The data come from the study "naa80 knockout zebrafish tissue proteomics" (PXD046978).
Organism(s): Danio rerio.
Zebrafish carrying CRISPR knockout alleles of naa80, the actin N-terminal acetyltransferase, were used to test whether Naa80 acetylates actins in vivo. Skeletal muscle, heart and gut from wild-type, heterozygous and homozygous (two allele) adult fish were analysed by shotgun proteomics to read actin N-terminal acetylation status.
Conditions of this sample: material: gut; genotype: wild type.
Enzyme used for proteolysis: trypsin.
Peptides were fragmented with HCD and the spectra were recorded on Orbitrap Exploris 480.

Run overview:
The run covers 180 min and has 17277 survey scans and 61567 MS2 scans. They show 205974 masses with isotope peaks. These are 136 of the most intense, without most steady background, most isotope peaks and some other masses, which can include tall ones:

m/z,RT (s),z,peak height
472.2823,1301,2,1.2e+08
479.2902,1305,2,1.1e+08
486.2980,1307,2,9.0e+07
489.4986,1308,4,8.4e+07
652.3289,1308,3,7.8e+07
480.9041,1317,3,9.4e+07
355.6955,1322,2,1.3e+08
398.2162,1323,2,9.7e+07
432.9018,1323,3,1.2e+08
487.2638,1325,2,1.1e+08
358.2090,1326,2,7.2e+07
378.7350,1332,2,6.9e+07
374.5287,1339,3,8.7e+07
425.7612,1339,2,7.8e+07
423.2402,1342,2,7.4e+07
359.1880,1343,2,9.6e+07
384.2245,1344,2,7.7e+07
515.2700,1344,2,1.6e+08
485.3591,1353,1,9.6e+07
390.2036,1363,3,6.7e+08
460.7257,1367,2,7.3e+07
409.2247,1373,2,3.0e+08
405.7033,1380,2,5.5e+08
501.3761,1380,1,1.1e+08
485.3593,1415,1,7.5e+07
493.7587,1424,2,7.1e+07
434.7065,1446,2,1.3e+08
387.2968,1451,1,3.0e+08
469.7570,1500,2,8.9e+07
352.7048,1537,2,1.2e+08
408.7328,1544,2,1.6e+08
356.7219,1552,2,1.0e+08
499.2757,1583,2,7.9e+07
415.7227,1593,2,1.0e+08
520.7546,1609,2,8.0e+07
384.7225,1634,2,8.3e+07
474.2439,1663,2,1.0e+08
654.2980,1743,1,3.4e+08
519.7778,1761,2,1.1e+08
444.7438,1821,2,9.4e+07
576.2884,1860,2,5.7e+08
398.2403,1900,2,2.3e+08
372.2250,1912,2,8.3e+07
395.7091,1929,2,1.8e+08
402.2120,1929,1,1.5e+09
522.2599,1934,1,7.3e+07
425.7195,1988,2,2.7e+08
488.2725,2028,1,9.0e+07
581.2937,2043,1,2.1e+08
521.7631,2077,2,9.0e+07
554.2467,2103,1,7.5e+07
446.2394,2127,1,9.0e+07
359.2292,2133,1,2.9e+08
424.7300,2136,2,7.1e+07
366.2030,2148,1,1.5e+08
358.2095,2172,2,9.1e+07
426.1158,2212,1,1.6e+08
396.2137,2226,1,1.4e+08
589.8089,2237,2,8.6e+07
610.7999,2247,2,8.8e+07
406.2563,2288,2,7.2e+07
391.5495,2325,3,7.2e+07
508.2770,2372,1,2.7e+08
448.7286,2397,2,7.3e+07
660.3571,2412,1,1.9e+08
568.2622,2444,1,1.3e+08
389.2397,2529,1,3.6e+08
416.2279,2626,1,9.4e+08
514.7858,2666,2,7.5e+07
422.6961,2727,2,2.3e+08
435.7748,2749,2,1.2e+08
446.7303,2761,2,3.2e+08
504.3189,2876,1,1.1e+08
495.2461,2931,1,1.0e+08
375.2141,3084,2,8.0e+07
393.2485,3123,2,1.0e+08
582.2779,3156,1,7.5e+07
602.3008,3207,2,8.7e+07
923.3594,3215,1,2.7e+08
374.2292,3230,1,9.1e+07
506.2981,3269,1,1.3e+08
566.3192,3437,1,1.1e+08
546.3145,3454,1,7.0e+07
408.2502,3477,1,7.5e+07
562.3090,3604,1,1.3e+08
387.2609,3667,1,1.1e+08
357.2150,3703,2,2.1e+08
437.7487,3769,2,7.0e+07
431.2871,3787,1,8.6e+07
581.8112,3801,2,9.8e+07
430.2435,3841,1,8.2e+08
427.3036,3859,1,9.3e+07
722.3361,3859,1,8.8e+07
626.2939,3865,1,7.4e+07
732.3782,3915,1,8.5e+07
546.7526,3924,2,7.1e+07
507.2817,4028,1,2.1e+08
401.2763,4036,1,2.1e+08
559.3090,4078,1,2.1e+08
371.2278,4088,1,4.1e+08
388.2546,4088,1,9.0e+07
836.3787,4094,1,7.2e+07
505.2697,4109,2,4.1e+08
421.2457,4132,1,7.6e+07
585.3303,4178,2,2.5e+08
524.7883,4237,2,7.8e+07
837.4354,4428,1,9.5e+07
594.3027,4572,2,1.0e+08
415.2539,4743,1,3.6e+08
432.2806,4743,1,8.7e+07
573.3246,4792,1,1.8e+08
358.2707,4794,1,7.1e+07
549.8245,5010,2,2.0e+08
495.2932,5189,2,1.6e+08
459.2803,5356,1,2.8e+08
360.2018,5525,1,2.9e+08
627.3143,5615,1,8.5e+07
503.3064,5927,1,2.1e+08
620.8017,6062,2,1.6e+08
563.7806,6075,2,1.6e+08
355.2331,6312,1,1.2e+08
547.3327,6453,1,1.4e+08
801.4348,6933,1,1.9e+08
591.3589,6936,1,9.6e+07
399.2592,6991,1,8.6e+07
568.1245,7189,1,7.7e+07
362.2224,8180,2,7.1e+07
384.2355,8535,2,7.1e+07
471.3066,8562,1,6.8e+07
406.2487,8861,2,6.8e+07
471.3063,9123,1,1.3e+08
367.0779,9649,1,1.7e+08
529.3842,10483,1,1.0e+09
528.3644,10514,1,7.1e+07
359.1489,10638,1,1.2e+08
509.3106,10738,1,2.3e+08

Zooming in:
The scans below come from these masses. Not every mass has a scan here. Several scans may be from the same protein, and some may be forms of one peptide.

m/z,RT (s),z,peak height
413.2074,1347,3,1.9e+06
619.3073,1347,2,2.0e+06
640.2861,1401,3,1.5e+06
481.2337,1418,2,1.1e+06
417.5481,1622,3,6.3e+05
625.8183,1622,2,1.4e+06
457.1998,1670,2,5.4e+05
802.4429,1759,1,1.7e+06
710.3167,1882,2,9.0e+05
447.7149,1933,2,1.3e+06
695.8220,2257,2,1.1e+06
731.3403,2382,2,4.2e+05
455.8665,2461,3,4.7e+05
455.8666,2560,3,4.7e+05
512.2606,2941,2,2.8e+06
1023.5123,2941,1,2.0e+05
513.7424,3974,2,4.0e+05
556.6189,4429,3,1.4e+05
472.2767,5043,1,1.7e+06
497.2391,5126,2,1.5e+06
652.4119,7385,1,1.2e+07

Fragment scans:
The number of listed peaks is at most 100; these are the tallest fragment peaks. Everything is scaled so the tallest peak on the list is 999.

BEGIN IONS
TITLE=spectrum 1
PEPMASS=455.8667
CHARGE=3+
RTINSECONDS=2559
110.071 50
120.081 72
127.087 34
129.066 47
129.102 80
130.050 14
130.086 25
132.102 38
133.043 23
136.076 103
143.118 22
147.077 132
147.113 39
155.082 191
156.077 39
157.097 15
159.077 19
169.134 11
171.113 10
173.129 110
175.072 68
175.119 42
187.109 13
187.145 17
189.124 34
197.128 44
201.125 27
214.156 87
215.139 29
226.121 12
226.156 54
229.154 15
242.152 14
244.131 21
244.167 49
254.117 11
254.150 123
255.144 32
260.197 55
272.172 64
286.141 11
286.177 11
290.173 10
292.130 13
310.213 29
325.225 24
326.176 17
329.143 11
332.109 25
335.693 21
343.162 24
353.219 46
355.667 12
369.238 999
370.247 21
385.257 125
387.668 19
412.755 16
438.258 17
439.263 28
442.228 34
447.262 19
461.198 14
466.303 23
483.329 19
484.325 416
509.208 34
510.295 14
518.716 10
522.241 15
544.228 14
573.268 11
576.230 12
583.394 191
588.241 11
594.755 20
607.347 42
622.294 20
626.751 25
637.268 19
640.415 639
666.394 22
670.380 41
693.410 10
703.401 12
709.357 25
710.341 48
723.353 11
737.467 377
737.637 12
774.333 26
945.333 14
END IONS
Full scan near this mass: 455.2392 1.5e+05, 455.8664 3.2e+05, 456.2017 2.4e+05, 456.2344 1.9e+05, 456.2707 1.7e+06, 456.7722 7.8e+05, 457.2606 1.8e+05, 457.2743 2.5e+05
Possible sequences:
1. ITDDFHDMM[+15.9949]PK [weak, 50%]
2. ITDDFHDM[+15.9949]MPK [weak, 40%]
Positional isomers that this scan does not fully resolve.
Protein: Endoplasmin (hsp90b1, Q7T3L3)
Explained peaks for the leading candidate: imm. H (110.07), imm. F (120.08), y(1)-H2O (129.10), y(1)-NH3 (130.09), y(1) (147.11), a(2) (187.15), b(2)-H2O (197.13), b(2) (215.14), y(2)-H2O (226.16), y(2) (244.17), y(6)-CH4SO²⁺ (355.67), y(6)²⁺ (387.67), y(7)²⁺ (461.20), y(8)²⁺ (518.72), y(4) (522.24), y(9)-CH4SO²⁺ (544.23), y(5)-CH4SO (573.27), y(9)²⁺ (576.23), y(10)-CH4SO²⁺ (594.76), y(10)²⁺ (626.75), y(5) (637.27), y(6) (774.33)

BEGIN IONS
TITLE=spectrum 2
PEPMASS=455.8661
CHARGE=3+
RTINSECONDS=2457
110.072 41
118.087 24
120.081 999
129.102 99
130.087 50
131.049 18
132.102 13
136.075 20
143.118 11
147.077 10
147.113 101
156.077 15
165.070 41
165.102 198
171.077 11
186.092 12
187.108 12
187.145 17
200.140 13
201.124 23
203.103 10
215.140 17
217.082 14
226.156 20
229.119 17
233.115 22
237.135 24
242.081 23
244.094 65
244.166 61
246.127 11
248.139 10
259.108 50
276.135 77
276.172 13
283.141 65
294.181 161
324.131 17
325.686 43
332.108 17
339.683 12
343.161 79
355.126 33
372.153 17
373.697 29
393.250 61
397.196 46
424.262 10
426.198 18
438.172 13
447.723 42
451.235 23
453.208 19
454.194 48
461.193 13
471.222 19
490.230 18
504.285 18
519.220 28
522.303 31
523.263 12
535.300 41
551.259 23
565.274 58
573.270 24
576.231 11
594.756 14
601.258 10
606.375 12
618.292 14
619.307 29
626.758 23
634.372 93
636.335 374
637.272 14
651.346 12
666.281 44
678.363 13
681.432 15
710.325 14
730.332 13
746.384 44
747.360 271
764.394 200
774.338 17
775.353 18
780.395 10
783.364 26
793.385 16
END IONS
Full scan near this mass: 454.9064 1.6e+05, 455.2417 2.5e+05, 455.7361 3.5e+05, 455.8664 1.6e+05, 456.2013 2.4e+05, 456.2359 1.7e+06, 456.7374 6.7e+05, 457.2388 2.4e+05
Possible sequences:
1. ITDDFHDM[+15.9949]MPK [weak, 45%]
2. ITDDFHDMM[+15.9949]PK [very weak, 35%]
3. another sequence or form [very weak, 20%]
Positional isomers that this scan does not fully resolve.
Protein: Endoplasmin (hsp90b1, Q7T3L3), if the peptide is right
Explained peaks for the leading candidate: imm. H (110.07), imm. F (120.08), y(1)-H2O (129.10), y(1)-NH3 (130.09), y(1) (147.11), a(2) (187.15), b(2) (215.14), y(2)-H2O (226.16), y(2) (244.17), int(TDD) (332.11), y(7)²⁺ (461.19), y(5)-CH4SO (573.27), y(9)²⁺ (576.23), y(10)-CH4SO²⁺ (594.76), y(10)²⁺ (626.76), y(5) (637.27), y(6) (774.34)

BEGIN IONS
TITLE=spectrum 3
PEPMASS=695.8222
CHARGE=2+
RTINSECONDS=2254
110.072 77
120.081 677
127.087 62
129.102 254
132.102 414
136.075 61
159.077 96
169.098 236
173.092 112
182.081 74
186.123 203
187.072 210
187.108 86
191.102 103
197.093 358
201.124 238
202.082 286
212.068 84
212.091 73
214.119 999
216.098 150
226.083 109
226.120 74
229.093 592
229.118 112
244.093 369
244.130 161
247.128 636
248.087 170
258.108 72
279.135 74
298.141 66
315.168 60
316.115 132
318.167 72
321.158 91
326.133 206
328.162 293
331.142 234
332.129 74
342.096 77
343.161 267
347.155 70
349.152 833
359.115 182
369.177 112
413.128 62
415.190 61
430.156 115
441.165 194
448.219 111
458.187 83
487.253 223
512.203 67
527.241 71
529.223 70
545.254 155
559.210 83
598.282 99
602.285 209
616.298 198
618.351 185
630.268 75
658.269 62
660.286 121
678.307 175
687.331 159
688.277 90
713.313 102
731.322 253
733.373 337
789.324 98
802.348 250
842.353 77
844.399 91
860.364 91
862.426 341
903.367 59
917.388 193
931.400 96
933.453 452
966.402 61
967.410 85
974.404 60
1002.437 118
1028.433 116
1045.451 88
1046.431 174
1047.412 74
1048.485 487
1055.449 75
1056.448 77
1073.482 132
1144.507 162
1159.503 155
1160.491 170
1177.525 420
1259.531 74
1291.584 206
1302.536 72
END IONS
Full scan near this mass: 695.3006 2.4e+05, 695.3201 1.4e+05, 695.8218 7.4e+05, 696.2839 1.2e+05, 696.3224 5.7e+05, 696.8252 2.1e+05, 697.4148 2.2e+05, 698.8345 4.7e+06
Possible sequences:
1. VNEDAEDKTAADL [very strong, 99%]
Protein: Endoplasmin (hsp90b1, Q7T3L3)
Explained peaks: y(1) (132.10), int(DA-CO) (159.08), int(TA) (173.09), a(2) (186.12), int(DA) (187.07), b(2)-NH3 (197.09), b(2) (214.12), int(NE-CO) (216.10), int(NE-H2O) (226.08), y(2)-H2O (229.12), int(NE) (244.09), int(DK) (244.13), y(2) (247.13), int(AAD) (258.11), a(3) (315.17), int(EDA) (316.12), y(3) (318.17), b(3)-NH3 (326.13), b(3) (343.16), int(NEDA) (430.16), b(4)-NH3 (441.17), b(4) (458.19), b(5)-NH3 (512.20), b(5) (529.22), y(6) (618.35), b(12)²⁺ (630.27), b(6) (658.27), y(7) (733.37), y(8)-H2O (844.40), y(8) (862.43), y(9) (933.45), b(9) (1002.44), y(10) (1048.49), b(10)-H2O (1055.45), b(10)-NH3 (1056.45), b(10) (1073.48), b(11) (1144.51), y(11)-H2O (1159.50), y(11)-NH3 (1160.49), y(11) (1177.53), b(12) (1259.53), y(12) (1291.58)

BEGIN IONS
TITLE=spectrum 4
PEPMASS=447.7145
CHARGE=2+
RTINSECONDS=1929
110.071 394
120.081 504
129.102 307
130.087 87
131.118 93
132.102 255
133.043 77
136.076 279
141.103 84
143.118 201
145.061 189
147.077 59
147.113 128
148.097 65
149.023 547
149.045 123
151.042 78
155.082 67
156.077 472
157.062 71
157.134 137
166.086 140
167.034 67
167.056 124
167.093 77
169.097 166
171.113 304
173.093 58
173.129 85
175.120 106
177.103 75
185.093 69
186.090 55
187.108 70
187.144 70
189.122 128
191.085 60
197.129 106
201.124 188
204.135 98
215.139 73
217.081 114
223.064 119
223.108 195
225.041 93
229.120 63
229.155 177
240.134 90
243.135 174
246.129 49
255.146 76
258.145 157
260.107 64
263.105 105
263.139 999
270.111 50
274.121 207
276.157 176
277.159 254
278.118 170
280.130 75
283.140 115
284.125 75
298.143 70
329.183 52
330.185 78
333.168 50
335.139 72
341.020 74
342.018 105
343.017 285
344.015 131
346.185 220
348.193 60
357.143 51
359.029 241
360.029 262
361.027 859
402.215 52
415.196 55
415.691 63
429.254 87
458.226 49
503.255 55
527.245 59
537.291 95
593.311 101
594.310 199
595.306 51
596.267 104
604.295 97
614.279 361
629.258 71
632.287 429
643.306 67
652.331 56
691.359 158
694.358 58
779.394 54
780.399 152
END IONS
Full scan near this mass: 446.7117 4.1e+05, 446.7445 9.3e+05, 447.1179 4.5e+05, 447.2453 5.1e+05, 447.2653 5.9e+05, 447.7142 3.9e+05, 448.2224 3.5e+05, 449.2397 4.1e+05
Possible sequences:
1. KEAESSPF [very strong, 98%]
Protein: Endoplasmin (hsp90b1, Q7T3L3)
Explained peaks: imm. F (120.08), y(1) (166.09), b(2)-H2O (240.13), b(2) (258.15), y(2) (263.14), b(3) (329.18), b(4) (458.23), b(5)-H2O (527.25), a(6) (604.30), b(6)-H2O (614.28), b(6) (632.29)

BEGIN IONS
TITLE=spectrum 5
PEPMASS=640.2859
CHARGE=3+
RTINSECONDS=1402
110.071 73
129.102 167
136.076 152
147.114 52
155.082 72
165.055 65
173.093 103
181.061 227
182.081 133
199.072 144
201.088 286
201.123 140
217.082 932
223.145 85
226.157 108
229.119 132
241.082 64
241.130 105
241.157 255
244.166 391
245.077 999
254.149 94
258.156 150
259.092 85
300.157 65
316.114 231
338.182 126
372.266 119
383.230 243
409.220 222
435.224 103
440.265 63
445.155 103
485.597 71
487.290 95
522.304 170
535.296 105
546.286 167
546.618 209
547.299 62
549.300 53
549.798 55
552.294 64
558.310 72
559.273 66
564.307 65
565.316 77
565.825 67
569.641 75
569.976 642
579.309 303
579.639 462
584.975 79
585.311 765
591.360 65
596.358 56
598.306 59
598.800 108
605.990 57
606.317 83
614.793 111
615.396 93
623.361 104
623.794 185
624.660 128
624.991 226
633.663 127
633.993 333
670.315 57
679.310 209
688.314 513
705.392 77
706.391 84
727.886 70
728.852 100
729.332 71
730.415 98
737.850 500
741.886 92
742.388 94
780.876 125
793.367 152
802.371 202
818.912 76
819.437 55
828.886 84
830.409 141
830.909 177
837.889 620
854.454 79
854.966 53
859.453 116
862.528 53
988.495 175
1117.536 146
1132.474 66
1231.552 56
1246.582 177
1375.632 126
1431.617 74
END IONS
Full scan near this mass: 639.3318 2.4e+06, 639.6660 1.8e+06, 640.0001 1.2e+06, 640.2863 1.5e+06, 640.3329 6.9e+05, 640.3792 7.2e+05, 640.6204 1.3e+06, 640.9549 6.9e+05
Possible sequences:
1. DEAEVEEEEEDKDKPK [very strong, 99%]
Protein: Endoplasmin (hsp90b1, Q7T3L3)
Explained peaks: y(1)-H2O (129.10), y(1) (147.11), a(2) (217.08), y(2)-H2O (226.16), y(2) (244.17), b(2) (245.08), int(AEV) (300.16), b(3) (316.11), b(4) (445.16), y(4) (487.29), y(9)²⁺ (559.27), y(10)-H2O²⁺ (614.79), y(10)²⁺ (623.79), y(11)-H2O²⁺ (679.31), y(11)²⁺ (688.31), y(12)-H2O²⁺ (728.85), y(12)-NH3²⁺ (729.33), y(6) (730.42), y(12)²⁺ (737.85), y(13)-H2O²⁺ (793.37), y(13)²⁺ (802.37), y(14)-H2O²⁺ (828.89), y(14)²⁺ (837.89), y(7) (859.45), y(8) (988.50), y(9) (1117.54), y(10) (1246.58), y(11) (1375.63)

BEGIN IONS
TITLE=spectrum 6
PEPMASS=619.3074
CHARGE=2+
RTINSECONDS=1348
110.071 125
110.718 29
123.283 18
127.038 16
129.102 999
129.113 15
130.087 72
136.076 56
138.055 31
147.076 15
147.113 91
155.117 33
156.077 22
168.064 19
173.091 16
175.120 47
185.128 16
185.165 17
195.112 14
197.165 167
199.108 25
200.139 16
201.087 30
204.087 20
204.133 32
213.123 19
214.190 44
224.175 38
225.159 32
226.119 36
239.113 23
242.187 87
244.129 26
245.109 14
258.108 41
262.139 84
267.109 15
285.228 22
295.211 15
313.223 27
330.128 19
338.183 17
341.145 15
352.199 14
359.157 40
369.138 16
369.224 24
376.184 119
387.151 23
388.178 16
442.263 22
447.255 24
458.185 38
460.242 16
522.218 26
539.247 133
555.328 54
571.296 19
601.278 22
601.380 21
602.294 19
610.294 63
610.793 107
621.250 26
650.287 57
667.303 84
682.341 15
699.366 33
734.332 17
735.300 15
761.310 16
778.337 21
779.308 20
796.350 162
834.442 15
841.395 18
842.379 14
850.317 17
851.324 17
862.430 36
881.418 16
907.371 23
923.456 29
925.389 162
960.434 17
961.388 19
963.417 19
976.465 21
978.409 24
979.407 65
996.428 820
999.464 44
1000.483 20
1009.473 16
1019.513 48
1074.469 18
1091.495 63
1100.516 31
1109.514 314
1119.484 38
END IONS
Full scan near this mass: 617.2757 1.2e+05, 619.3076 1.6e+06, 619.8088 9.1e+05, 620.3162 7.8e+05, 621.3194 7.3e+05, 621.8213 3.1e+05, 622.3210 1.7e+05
Possible sequences:
1. KIAEEQYNDK [very strong, 99%]
Protein: Endoplasmin (hsp90b1, Q7T3L3)
Explained peaks: y(1)-H2O (129.10), y(1)-NH3 (130.09), imm. Y (136.08), y(1) (147.11), int(AE-CO) (173.09), int(IA) (185.13), int(AE) (201.09), a(2) (214.19), b(2)-H2O (224.18), b(2)-NH3 (225.16), b(2) (242.19), y(2)-H2O (244.13), y(2)-NH3 (245.11), int(EQ) (258.11), y(2) (262.14), a(3) (285.23), b(3)-H2O (295.21), b(3) (313.22), int(AEE) (330.13), y(3)-NH3 (359.16), int(EEQ-H2O) (369.14), y(3) (376.18), int(EEQ) (387.15), b(4) (442.26), int(AEEQ) (458.19), y(4)-NH3 (522.22), y(4) (539.25), parent-H2O²⁺ (610.29), parent-NH3²⁺ (610.79), y(5) (667.30), b(6)-NH3 (682.34), b(6) (699.37), y(6)-H2O (778.34), y(6) (796.35), b(7) (862.43), y(7)-H2O (907.37), y(7) (925.39), b(8) (976.47), y(8)-H2O (978.41), y(8)-NH3 (979.41), y(8) (996.43), b(9)-NH3 (1074.47), b(9) (1091.50), y(9) (1109.51)

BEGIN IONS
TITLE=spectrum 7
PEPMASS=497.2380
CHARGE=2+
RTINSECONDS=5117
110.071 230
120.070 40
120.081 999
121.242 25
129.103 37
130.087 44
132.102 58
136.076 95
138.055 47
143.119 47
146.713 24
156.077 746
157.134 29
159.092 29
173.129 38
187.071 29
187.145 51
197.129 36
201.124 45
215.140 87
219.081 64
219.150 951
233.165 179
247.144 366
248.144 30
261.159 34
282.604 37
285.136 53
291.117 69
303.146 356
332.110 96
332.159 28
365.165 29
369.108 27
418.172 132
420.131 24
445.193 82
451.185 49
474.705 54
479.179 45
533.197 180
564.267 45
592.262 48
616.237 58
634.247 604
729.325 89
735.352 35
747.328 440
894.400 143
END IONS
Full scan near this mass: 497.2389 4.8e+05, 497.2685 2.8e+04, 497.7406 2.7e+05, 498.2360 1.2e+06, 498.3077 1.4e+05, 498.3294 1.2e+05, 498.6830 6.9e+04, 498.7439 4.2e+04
Possible sequences:
1. VFITDDFH [very strong, 99%]
Protein: Endoplasmin (hsp90b1, Q7T3L3)
Explained peaks: imm. H (110.07), imm. F (120.08), y(1) (156.08), int(IT-CO) (187.15), int(IT-H2O) (197.13), int(IT) (215.14), a(2) (219.15), int(FI-CO) (233.17), b(2) (247.14), int(FI) (261.16), y(2)-H2O (285.14), y(2) (303.15), int(TDD) (332.11), y(6)-H2O²⁺ (365.17), y(3) (418.17), int(ITDD) (445.19), int(TDDF) (479.18), y(4) (533.20), y(5)-H2O (616.24), y(5) (634.25), y(6)-H2O (729.33), y(6) (747.33), y(7) (894.40)

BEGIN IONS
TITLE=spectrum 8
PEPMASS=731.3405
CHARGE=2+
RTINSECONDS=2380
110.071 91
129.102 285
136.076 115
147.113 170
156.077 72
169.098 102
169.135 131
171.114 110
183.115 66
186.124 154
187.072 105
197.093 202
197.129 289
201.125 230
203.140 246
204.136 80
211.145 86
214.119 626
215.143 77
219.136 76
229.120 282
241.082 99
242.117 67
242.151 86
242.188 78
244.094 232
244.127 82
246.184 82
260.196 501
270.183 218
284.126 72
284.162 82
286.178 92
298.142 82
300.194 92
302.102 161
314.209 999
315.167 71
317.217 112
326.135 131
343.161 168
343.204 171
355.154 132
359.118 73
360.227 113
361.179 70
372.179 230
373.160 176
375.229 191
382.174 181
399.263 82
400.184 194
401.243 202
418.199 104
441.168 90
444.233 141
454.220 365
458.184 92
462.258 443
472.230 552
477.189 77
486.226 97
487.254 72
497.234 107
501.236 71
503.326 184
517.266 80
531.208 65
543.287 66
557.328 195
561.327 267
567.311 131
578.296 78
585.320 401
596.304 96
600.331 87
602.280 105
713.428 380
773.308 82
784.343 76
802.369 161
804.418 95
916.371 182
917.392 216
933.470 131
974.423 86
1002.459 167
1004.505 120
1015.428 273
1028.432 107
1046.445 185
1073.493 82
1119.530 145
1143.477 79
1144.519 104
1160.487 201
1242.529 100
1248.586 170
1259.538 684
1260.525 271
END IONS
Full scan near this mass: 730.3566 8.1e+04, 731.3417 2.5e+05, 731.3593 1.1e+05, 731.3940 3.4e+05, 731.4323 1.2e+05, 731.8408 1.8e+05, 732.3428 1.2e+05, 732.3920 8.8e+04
Compared with scan 3, this peptide measures about 71.04 Da heavier. The peaks in common include scan 3's b(2), b(3), b(4), b(9), b(10), b(11) and b(12). Shifted by that mass: scan 3's y(1) to 203.14 (y(2) here), y(7) to 804.42 (y(8) here), y(8) to 933.47 (y(9) here), y(9) to 1004.51 (y(10) here), y(10) to 1119.53 (y(11) here).
Possible sequences:
1. VNEDAEDKTAADLA [very strong, 99%]
Protein: Endoplasmin (hsp90b1, Q7T3L3)
Explained peaks: a(2) (186.12), b(2)-NH3 (197.09), y(2) (203.14), b(2) (214.12), a(3) (315.17), b(3)-NH3 (326.14), b(3) (343.16), b(4)-NH3 (441.17), b(4) (458.18), y(6)-H2O (543.29), b(7) (773.31), y(8) (804.42), y(9) (933.47), b(9) (1002.46), y(10) (1004.51), b(10) (1073.49), y(11) (1119.53), b(11) (1144.52), b(12)-NH3 (1242.53), y(12) (1248.59), b(12) (1259.54)

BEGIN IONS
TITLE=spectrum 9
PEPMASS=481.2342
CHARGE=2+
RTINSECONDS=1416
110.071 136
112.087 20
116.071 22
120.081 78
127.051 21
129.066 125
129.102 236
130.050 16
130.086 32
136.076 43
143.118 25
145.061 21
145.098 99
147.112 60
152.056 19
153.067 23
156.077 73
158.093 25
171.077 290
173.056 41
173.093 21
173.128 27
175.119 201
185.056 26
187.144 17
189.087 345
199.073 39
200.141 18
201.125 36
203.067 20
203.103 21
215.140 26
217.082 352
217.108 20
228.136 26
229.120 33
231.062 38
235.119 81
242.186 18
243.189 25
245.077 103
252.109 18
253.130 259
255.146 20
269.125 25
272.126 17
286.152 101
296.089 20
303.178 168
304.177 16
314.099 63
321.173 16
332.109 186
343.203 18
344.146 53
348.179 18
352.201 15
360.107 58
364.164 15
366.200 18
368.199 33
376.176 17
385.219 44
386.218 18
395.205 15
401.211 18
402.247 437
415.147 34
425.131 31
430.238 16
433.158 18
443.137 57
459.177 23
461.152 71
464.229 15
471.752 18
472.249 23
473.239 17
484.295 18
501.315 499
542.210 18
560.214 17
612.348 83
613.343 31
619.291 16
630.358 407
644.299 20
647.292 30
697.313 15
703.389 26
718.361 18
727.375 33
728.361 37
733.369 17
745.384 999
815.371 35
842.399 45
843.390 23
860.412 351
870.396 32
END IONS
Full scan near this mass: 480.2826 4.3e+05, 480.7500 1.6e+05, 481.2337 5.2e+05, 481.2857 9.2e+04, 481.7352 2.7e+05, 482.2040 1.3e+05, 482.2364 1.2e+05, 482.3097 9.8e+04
Possible sequences:
1. TDDEVVQR [very strong, 99%]
Protein: Endoplasmin (hsp90b1, Q7T3L3)
Explained peaks: imm. R-NH3 (112.09), y(1)-NH3 (158.09), y(1) (175.12), a(2) (189.09), b(2)-H2O (199.07), int(VQ-CO) (200.14), int(EV-CO) (201.13), int(DD-CO) (203.07), b(2) (217.08), int(VQ) (228.14), int(EV) (229.12), int(DD) (231.06), int(DE) (245.08), y(2)-NH3 (286.15), y(2) (303.18), b(3)-H2O (314.10), b(3) (332.11), int(DEV) (344.15), y(3)-NH3 (385.22), y(3) (402.25), a(4) (433.16), b(4)-H2O (443.14), b(4) (461.15), y(4) (501.32), b(5)-H2O (542.21), y(5)-H2O (612.35), y(5) (630.36), y(6)-H2O (727.38), y(6)-NH3 (728.36), y(6) (745.38), y(7)-H2O (842.40), y(7)-NH3 (843.39), y(7) (860.41)

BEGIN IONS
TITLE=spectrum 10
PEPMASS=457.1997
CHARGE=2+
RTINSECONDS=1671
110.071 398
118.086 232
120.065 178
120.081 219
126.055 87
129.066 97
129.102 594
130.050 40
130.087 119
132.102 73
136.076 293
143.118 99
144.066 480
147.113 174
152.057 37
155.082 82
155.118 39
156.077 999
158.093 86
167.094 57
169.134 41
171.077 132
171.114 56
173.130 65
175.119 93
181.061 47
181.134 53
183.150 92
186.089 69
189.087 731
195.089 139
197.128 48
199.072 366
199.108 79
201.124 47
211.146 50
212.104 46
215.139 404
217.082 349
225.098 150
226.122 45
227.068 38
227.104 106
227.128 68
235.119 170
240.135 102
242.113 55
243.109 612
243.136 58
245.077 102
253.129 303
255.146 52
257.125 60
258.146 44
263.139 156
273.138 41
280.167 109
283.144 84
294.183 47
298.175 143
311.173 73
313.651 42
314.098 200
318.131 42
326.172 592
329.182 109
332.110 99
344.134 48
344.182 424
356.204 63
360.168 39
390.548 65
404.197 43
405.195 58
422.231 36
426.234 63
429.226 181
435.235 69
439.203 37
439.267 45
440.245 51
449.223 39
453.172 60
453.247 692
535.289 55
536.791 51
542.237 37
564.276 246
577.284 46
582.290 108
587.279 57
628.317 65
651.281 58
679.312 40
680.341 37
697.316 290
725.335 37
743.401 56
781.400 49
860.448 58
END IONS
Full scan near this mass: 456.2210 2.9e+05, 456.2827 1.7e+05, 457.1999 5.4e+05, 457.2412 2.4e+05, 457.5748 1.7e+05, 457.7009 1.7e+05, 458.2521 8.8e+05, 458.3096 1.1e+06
Possible sequences:
1. DTDEPLSH [strong, 95%]
Protein: Endoplasmin (hsp90b1, Q7T3L3)
Explained peaks: imm. H (110.07), y(1) (156.08), a(2) (189.09), b(2)-H2O (199.07), b(2) (217.08), y(2)-H2O (225.10), y(4)²⁺ (227.13), y(2) (243.11), int(PLS-H2O) (280.17), int(PLS) (298.18), b(3)-H2O (314.10), b(3) (332.11), y(4)-H2O (435.24), y(4) (453.25), y(5)-H2O (564.28), y(5) (582.29), y(6)-H2O (679.31), y(6) (697.32)

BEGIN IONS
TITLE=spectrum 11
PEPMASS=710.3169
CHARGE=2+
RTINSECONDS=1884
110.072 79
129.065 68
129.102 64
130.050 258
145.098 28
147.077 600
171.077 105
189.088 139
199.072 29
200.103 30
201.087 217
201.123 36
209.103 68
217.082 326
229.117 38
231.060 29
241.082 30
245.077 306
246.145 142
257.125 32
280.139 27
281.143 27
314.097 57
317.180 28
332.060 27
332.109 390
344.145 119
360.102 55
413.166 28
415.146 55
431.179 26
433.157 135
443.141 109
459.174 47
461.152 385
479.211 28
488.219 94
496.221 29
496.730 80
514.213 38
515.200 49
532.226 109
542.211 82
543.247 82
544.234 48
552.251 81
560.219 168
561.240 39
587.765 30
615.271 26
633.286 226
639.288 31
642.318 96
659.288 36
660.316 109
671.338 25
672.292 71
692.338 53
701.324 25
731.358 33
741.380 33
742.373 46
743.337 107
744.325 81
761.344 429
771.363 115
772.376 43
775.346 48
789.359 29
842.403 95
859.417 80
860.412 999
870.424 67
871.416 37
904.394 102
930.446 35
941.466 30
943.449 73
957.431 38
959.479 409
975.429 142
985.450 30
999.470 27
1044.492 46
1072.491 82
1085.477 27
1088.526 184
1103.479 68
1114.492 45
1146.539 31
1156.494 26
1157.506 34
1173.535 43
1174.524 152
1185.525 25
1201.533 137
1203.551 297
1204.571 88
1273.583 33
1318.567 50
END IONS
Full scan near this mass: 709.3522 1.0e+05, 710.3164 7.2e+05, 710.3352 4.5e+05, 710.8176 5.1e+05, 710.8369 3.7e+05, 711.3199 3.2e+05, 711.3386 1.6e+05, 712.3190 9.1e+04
Compared with scan 9, the neutral mass is about 458.17 Da heavier. The peaks in common include that scan's b(2), b(3) and b(4). Shifted by that mass: that scan's y(1) to 633.29 (y(5) here), y(2) to 761.34 (y(6) here), y(3) to 860.41 (y(7) here), y(4) to 959.48 (y(8) here), y(5) to 1088.53 (y(9) here).
Possible sequences:
1. TDDEVVQREEEA [very strong, 99%]
Protein: Endoplasmin (hsp90b1, Q7T3L3)
Explained peaks: a(2) (189.09), b(2)-H2O (199.07), y(2)-H2O (201.09), int(EV-CO) (201.12), b(2) (217.08), int(EV) (229.12), int(DD) (231.06), int(DE) (245.08), b(3)-H2O (314.10), b(3) (332.11), int(DEV) (344.15), int(DDE) (360.10), a(4) (433.16), b(4)-H2O (443.14), y(4)-H2O (459.17), b(4) (461.15), a(5) (532.23), b(5)-H2O (542.21), int(REEE) (544.23), b(5) (560.22), y(5)-H2O (615.27), y(5) (633.29), b(6) (659.29), y(6)-H2O (743.34), y(6) (761.34), y(7)-H2O (842.40), y(7) (860.41), y(8)-H2O (941.47), b(8) (943.45), y(8) (959.48), a(9) (1044.49), b(9) (1072.49), y(9) (1088.53), a(10) (1173.54), b(10) (1201.53), y(10) (1203.55), y(11) (1318.57)

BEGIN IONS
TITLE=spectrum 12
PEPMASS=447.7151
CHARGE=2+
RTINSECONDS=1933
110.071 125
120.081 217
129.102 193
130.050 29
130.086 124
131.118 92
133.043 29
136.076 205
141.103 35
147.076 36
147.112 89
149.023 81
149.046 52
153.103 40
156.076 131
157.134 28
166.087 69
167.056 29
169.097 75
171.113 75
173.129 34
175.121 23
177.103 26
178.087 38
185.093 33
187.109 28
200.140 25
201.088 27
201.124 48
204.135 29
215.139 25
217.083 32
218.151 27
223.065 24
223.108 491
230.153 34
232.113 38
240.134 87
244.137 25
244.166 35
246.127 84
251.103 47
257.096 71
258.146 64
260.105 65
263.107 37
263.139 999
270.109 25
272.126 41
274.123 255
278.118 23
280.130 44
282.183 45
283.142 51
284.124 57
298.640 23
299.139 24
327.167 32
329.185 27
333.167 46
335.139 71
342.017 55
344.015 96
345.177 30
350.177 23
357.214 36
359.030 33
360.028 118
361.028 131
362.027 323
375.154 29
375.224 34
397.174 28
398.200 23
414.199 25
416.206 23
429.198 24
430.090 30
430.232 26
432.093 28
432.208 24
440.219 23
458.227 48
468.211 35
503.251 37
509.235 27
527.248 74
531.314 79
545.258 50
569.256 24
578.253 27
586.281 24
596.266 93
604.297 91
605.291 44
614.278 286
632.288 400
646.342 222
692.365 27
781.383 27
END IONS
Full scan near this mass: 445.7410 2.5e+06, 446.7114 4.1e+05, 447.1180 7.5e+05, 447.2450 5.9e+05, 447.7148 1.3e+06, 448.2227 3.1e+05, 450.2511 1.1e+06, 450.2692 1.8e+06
Same precursor as scan 4 and at about the same time. Shared peaks include that scan's b(2), b(3), b(4), b(6), y(1) and y(2).
Possible sequences:
1. KEAESSPF [very strong, 99%]
Protein: Endoplasmin (hsp90b1, Q7T3L3)
Explained peaks: imm. F (120.08), y(1) (166.09), a(2) (230.15), b(2)-H2O (240.13), b(2) (258.15), y(2) (263.14), int(SSP) (272.13), b(3) (329.19), y(3) (350.18), int(AESS) (375.15), a(4) (430.23), b(4)-H2O (440.22), b(4) (458.23), b(5)-H2O (527.25), b(5) (545.26), a(6) (604.30), b(6)-H2O (614.28), b(6) (632.29)

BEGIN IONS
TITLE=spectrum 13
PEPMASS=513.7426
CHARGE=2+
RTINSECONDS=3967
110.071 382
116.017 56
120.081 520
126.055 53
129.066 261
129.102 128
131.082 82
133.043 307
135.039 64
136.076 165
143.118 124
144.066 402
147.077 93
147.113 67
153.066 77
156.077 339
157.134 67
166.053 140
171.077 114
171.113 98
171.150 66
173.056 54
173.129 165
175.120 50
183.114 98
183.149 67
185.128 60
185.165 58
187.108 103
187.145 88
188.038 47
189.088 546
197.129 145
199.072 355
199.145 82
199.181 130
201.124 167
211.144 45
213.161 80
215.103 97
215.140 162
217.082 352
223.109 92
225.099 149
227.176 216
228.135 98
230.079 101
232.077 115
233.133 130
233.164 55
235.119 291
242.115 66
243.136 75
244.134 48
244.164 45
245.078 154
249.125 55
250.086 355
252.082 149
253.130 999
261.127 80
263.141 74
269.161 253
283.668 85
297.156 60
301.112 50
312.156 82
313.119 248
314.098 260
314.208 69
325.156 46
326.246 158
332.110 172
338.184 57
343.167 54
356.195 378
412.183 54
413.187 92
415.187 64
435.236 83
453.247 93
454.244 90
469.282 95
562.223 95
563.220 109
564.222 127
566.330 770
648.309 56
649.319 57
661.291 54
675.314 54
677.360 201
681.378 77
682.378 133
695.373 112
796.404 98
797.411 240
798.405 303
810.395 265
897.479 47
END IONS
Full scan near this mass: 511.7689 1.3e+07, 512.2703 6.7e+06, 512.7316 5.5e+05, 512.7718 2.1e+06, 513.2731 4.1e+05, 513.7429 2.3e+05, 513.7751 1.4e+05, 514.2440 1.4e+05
Compared with scan 10, this peptide measures about 113.09 Da heavier. The peaks in common include scan 10's b(2) and b(3). Shifted by that mass, divided by the ion's charge: scan 10's y(1) to 269.16 (y(2) here), y(2) to 356.20 (y(3) here), y(4) to 566.33 (y(5) here), y(4)²⁺ to 283.67 (y(5)²⁺ here), y(5) to 695.37 (y(6) here).
Possible sequences:
1. DTDEPLSHI [very strong, 99%]
Protein: Endoplasmin (hsp90b1, Q7T3L3)
Explained peaks: imm. H (110.07), a(2) (189.09), b(2)-H2O (199.07), b(2) (217.08), y(2) (269.16), y(5)²⁺ (283.67), b(3)-H2O (314.10), b(3) (332.11), y(3)-H2O (338.18), y(3) (356.20), int(PLSH) (435.24), y(4) (469.28), y(5) (566.33), y(6)-H2O (677.36), y(6) (695.37), y(7) (810.40)

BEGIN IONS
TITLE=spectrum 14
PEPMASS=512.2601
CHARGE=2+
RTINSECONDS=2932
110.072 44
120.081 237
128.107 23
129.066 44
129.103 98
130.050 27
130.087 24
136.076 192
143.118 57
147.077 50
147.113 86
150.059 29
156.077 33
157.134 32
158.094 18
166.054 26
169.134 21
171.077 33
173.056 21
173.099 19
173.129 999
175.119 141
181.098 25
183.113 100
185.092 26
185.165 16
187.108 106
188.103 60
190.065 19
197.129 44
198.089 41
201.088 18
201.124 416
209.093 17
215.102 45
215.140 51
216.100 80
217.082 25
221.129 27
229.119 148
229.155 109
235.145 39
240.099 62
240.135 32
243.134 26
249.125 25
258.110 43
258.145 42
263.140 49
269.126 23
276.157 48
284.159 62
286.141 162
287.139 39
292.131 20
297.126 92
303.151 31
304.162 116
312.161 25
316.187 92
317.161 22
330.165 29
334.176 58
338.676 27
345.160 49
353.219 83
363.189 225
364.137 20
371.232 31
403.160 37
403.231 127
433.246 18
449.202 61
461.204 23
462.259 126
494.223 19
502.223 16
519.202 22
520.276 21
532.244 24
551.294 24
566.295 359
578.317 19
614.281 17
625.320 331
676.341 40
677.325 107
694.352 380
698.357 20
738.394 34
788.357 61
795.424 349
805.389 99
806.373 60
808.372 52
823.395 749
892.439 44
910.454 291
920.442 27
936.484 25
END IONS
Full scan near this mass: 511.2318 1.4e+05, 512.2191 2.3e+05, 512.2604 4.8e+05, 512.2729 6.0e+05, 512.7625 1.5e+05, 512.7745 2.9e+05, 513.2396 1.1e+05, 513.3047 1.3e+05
Possible sequences:
1. SLEQYVER [very strong, 99%]
Protein: Endoplasmin (hsp90b1, Q7T3L3)
Explained peaks: imm. Y (136.08), y(1)-NH3 (158.09), a(2) (173.13), y(1) (175.12), b(2)-H2O (183.11), b(2) (201.12), int(LE-CO) (215.14), int(VE) (229.12), int(YV-CO) (235.15), int(EQ-H2O) (240.10), int(LE) (243.13), int(EQ) (258.11), int(YV) (263.14), y(2)-NH3 (287.14), int(QY) (292.13), y(2) (304.16), b(3) (330.17), y(5)-H2O²⁺ (338.68), y(3) (403.23), y(4) (566.30), y(5)-H2O (676.34), y(5)-NH3 (677.33), y(5) (694.35), y(6)-H2O (805.39), y(6)-NH3 (806.37), y(6) (823.40), y(7) (936.48)

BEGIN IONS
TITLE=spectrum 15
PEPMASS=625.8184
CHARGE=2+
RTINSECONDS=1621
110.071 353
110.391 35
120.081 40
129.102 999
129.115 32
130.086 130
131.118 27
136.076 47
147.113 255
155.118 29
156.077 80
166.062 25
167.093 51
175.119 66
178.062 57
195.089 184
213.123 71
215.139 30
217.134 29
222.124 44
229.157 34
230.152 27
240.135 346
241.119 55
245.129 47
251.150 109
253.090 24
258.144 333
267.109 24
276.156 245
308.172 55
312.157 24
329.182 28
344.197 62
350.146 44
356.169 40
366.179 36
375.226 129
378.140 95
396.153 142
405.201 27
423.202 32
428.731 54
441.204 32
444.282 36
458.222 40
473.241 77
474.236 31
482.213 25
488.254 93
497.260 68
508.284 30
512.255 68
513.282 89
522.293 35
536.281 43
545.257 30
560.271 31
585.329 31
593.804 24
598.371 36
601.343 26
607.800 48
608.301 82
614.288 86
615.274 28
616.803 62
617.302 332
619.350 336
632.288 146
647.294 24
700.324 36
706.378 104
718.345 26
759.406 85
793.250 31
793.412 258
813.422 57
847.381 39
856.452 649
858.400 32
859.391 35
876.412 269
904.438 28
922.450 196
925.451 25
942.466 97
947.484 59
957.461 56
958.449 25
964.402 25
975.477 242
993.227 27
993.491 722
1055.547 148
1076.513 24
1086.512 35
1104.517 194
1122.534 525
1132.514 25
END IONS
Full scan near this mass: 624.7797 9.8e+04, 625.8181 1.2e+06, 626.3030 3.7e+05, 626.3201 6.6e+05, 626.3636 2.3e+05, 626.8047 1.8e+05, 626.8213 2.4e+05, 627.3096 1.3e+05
Against scan 12, this peptide measures about 356.21 Da heavier. Shared peaks include that scan's b(2), b(3), b(4), b(5) and b(6). Shifted by that mass: that scan's y(1) to 522.29 (y(4) here), y(2) to 619.35 (y(5) here), y(3) to 706.38 (y(6) here).
Possible sequences:
1. KEAESSPFVEK [very strong, 99%]
Protein: Endoplasmin (hsp90b1, Q7T3L3)
Explained peaks: imm. F (120.08), y(1)-H2O (129.10), y(1)-NH3 (130.09), y(1) (147.11), int(PF-CO) (217.13), a(2) (230.15), b(2)-H2O (240.14), b(2)-NH3 (241.12), int(PF) (245.13), b(2) (258.14), y(2) (276.16), b(3)-NH3 (312.16), b(3) (329.18), int(PFV) (344.20), b(7)-H2O²⁺ (356.17), y(3) (375.23), b(4)-NH3 (441.20), b(4) (458.22), int(PFVE) (473.24), y(4) (522.29), b(5) (545.26), y(5)-H2O (601.34), b(6)-H2O (614.29), parent-H2O²⁺ (616.80), parent-NH3²⁺ (617.30), y(5) (619.35), b(6) (632.29), y(6) (706.38), y(7) (793.41), b(8)-H2O (858.40), b(8)-NH3 (859.39), b(8) (876.41), y(8)-H2O (904.44), y(8) (922.45), a(9) (947.48), b(9)-H2O (957.46), b(9)-NH3 (958.45), b(9) (975.48), y(9) (993.49), b(10)-H2O (1086.51), b(10) (1104.52), y(10) (1122.53)

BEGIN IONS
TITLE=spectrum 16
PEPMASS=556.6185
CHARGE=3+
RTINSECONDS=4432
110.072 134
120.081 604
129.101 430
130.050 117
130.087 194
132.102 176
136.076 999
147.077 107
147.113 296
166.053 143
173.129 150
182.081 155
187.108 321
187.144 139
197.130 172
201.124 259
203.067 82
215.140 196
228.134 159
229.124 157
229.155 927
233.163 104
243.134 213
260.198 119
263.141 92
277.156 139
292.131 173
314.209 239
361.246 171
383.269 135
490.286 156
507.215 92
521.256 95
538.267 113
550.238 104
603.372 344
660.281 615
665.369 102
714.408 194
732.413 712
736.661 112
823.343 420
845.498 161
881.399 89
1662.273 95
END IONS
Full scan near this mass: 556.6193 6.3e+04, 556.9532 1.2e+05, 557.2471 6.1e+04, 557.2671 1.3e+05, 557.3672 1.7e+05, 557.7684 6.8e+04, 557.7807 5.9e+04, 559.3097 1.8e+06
Possible sequences:
1. KEEASDYLELETIK [very strong, 99%]
Protein: Endoplasmin (hsp90b1, Q7T3L3)
Explained peaks: y(1)-H2O (129.10), y(1)-NH3 (130.09), imm. Y (136.08), y(1) (147.11), int(TI-CO) (187.14), int(TI-H2O) (197.13), int(SD) (203.07), int(TI) (215.14), int(LE) (243.13), y(2) (260.20), int(YL) (277.16), y(3) (361.25), y(4) (490.29), y(5) (603.37), b(6) (660.28), y(6)-H2O (714.41), y(6) (732.41), b(7) (823.34), y(7) (845.50)

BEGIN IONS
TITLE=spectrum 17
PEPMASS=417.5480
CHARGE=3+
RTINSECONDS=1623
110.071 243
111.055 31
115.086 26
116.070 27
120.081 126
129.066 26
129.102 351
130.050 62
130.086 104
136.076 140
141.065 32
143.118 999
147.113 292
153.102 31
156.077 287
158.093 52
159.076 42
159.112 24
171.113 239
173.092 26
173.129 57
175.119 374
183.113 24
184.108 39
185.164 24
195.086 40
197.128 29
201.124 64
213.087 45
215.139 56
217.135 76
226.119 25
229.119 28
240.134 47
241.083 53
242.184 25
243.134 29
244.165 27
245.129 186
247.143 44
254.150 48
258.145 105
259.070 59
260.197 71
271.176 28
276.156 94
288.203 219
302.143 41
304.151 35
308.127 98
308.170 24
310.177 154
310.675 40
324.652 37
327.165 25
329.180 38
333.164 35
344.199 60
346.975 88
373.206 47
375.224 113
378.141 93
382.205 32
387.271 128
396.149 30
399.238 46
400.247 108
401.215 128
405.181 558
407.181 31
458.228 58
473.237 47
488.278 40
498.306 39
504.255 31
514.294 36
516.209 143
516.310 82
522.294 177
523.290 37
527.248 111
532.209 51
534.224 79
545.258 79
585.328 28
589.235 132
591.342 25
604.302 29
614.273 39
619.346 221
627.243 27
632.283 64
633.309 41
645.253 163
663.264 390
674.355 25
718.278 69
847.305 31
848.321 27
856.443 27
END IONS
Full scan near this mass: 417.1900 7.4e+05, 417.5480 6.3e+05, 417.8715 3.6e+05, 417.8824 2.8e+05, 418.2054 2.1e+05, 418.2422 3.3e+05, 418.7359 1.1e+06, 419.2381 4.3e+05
Same neutral mass as scan 15, at another charge and at about the same time. Shared peaks include that scan's b(4), b(5), b(6), y(1), y(2), y(3), y(4) and y(5).
Possible sequences:
1. KEAESSPFVEK [very strong, 99%]
Protein: Endoplasmin (hsp90b1, Q7T3L3)
Explained peaks: imm. F (120.08), y(1)-H2O (129.10), y(1)-NH3 (130.09), y(1) (147.11), b(2)-H2O (240.13), b(2) (258.15), y(2) (276.16), y(5)²⁺ (310.18), b(3) (329.18), y(3) (375.22), b(4) (458.23), y(4) (522.29), b(5)-H2O (527.25), b(5) (545.26), b(6)-H2O (614.27), y(5) (619.35), b(6) (632.28)

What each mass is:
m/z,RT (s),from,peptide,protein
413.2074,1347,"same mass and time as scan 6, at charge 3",KIAEEQYNDK,hsp90b1
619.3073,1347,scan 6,KIAEEQYNDK,hsp90b1
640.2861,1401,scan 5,DEAEVEEEEEDKDKPK,hsp90b1
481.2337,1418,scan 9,TDDEVVQR,hsp90b1
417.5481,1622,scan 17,KEAESSPFVEK,hsp90b1
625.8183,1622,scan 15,KEAESSPFVEK,hsp90b1
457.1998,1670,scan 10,DTDEPLSH,hsp90b1
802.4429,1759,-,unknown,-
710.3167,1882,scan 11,TDDEVVQREEEA,hsp90b1
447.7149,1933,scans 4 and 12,KEAESSPF,hsp90b1
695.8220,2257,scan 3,VNEDAEDKTAADL,hsp90b1
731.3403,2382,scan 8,VNEDAEDKTAADLA,hsp90b1
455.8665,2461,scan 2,ITDDFHDM[+15.9949]MPK (only a guess),"hsp90b1, if the peptide is right"
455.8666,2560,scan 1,ITDDFHDMM[+15.9949]PK (site uncertain),hsp90b1
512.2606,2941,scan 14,SLEQYVER,hsp90b1
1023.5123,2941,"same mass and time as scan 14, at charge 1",SLEQYVER,hsp90b1
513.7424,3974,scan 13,DTDEPLSHI,hsp90b1
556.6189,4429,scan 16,KEEASDYLELETIK,hsp90b1
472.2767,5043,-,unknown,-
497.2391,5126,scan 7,VFITDDFH,hsp90b1
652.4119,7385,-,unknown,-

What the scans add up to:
- Scans 1, 3, 4, 5, 6, 7, 8, 9, 10, 11, 12, 13, 14, 15, 16 and 17: 14 peptides of Endoplasmin (hsp90b1, Q7T3L3). These scans cover residues 44-55, 252-265, 307-322, 365-373, 416-428, 474-483, 523-530, 547-557 and 701-714 of its 793 residues. Scan 2 may belong here too.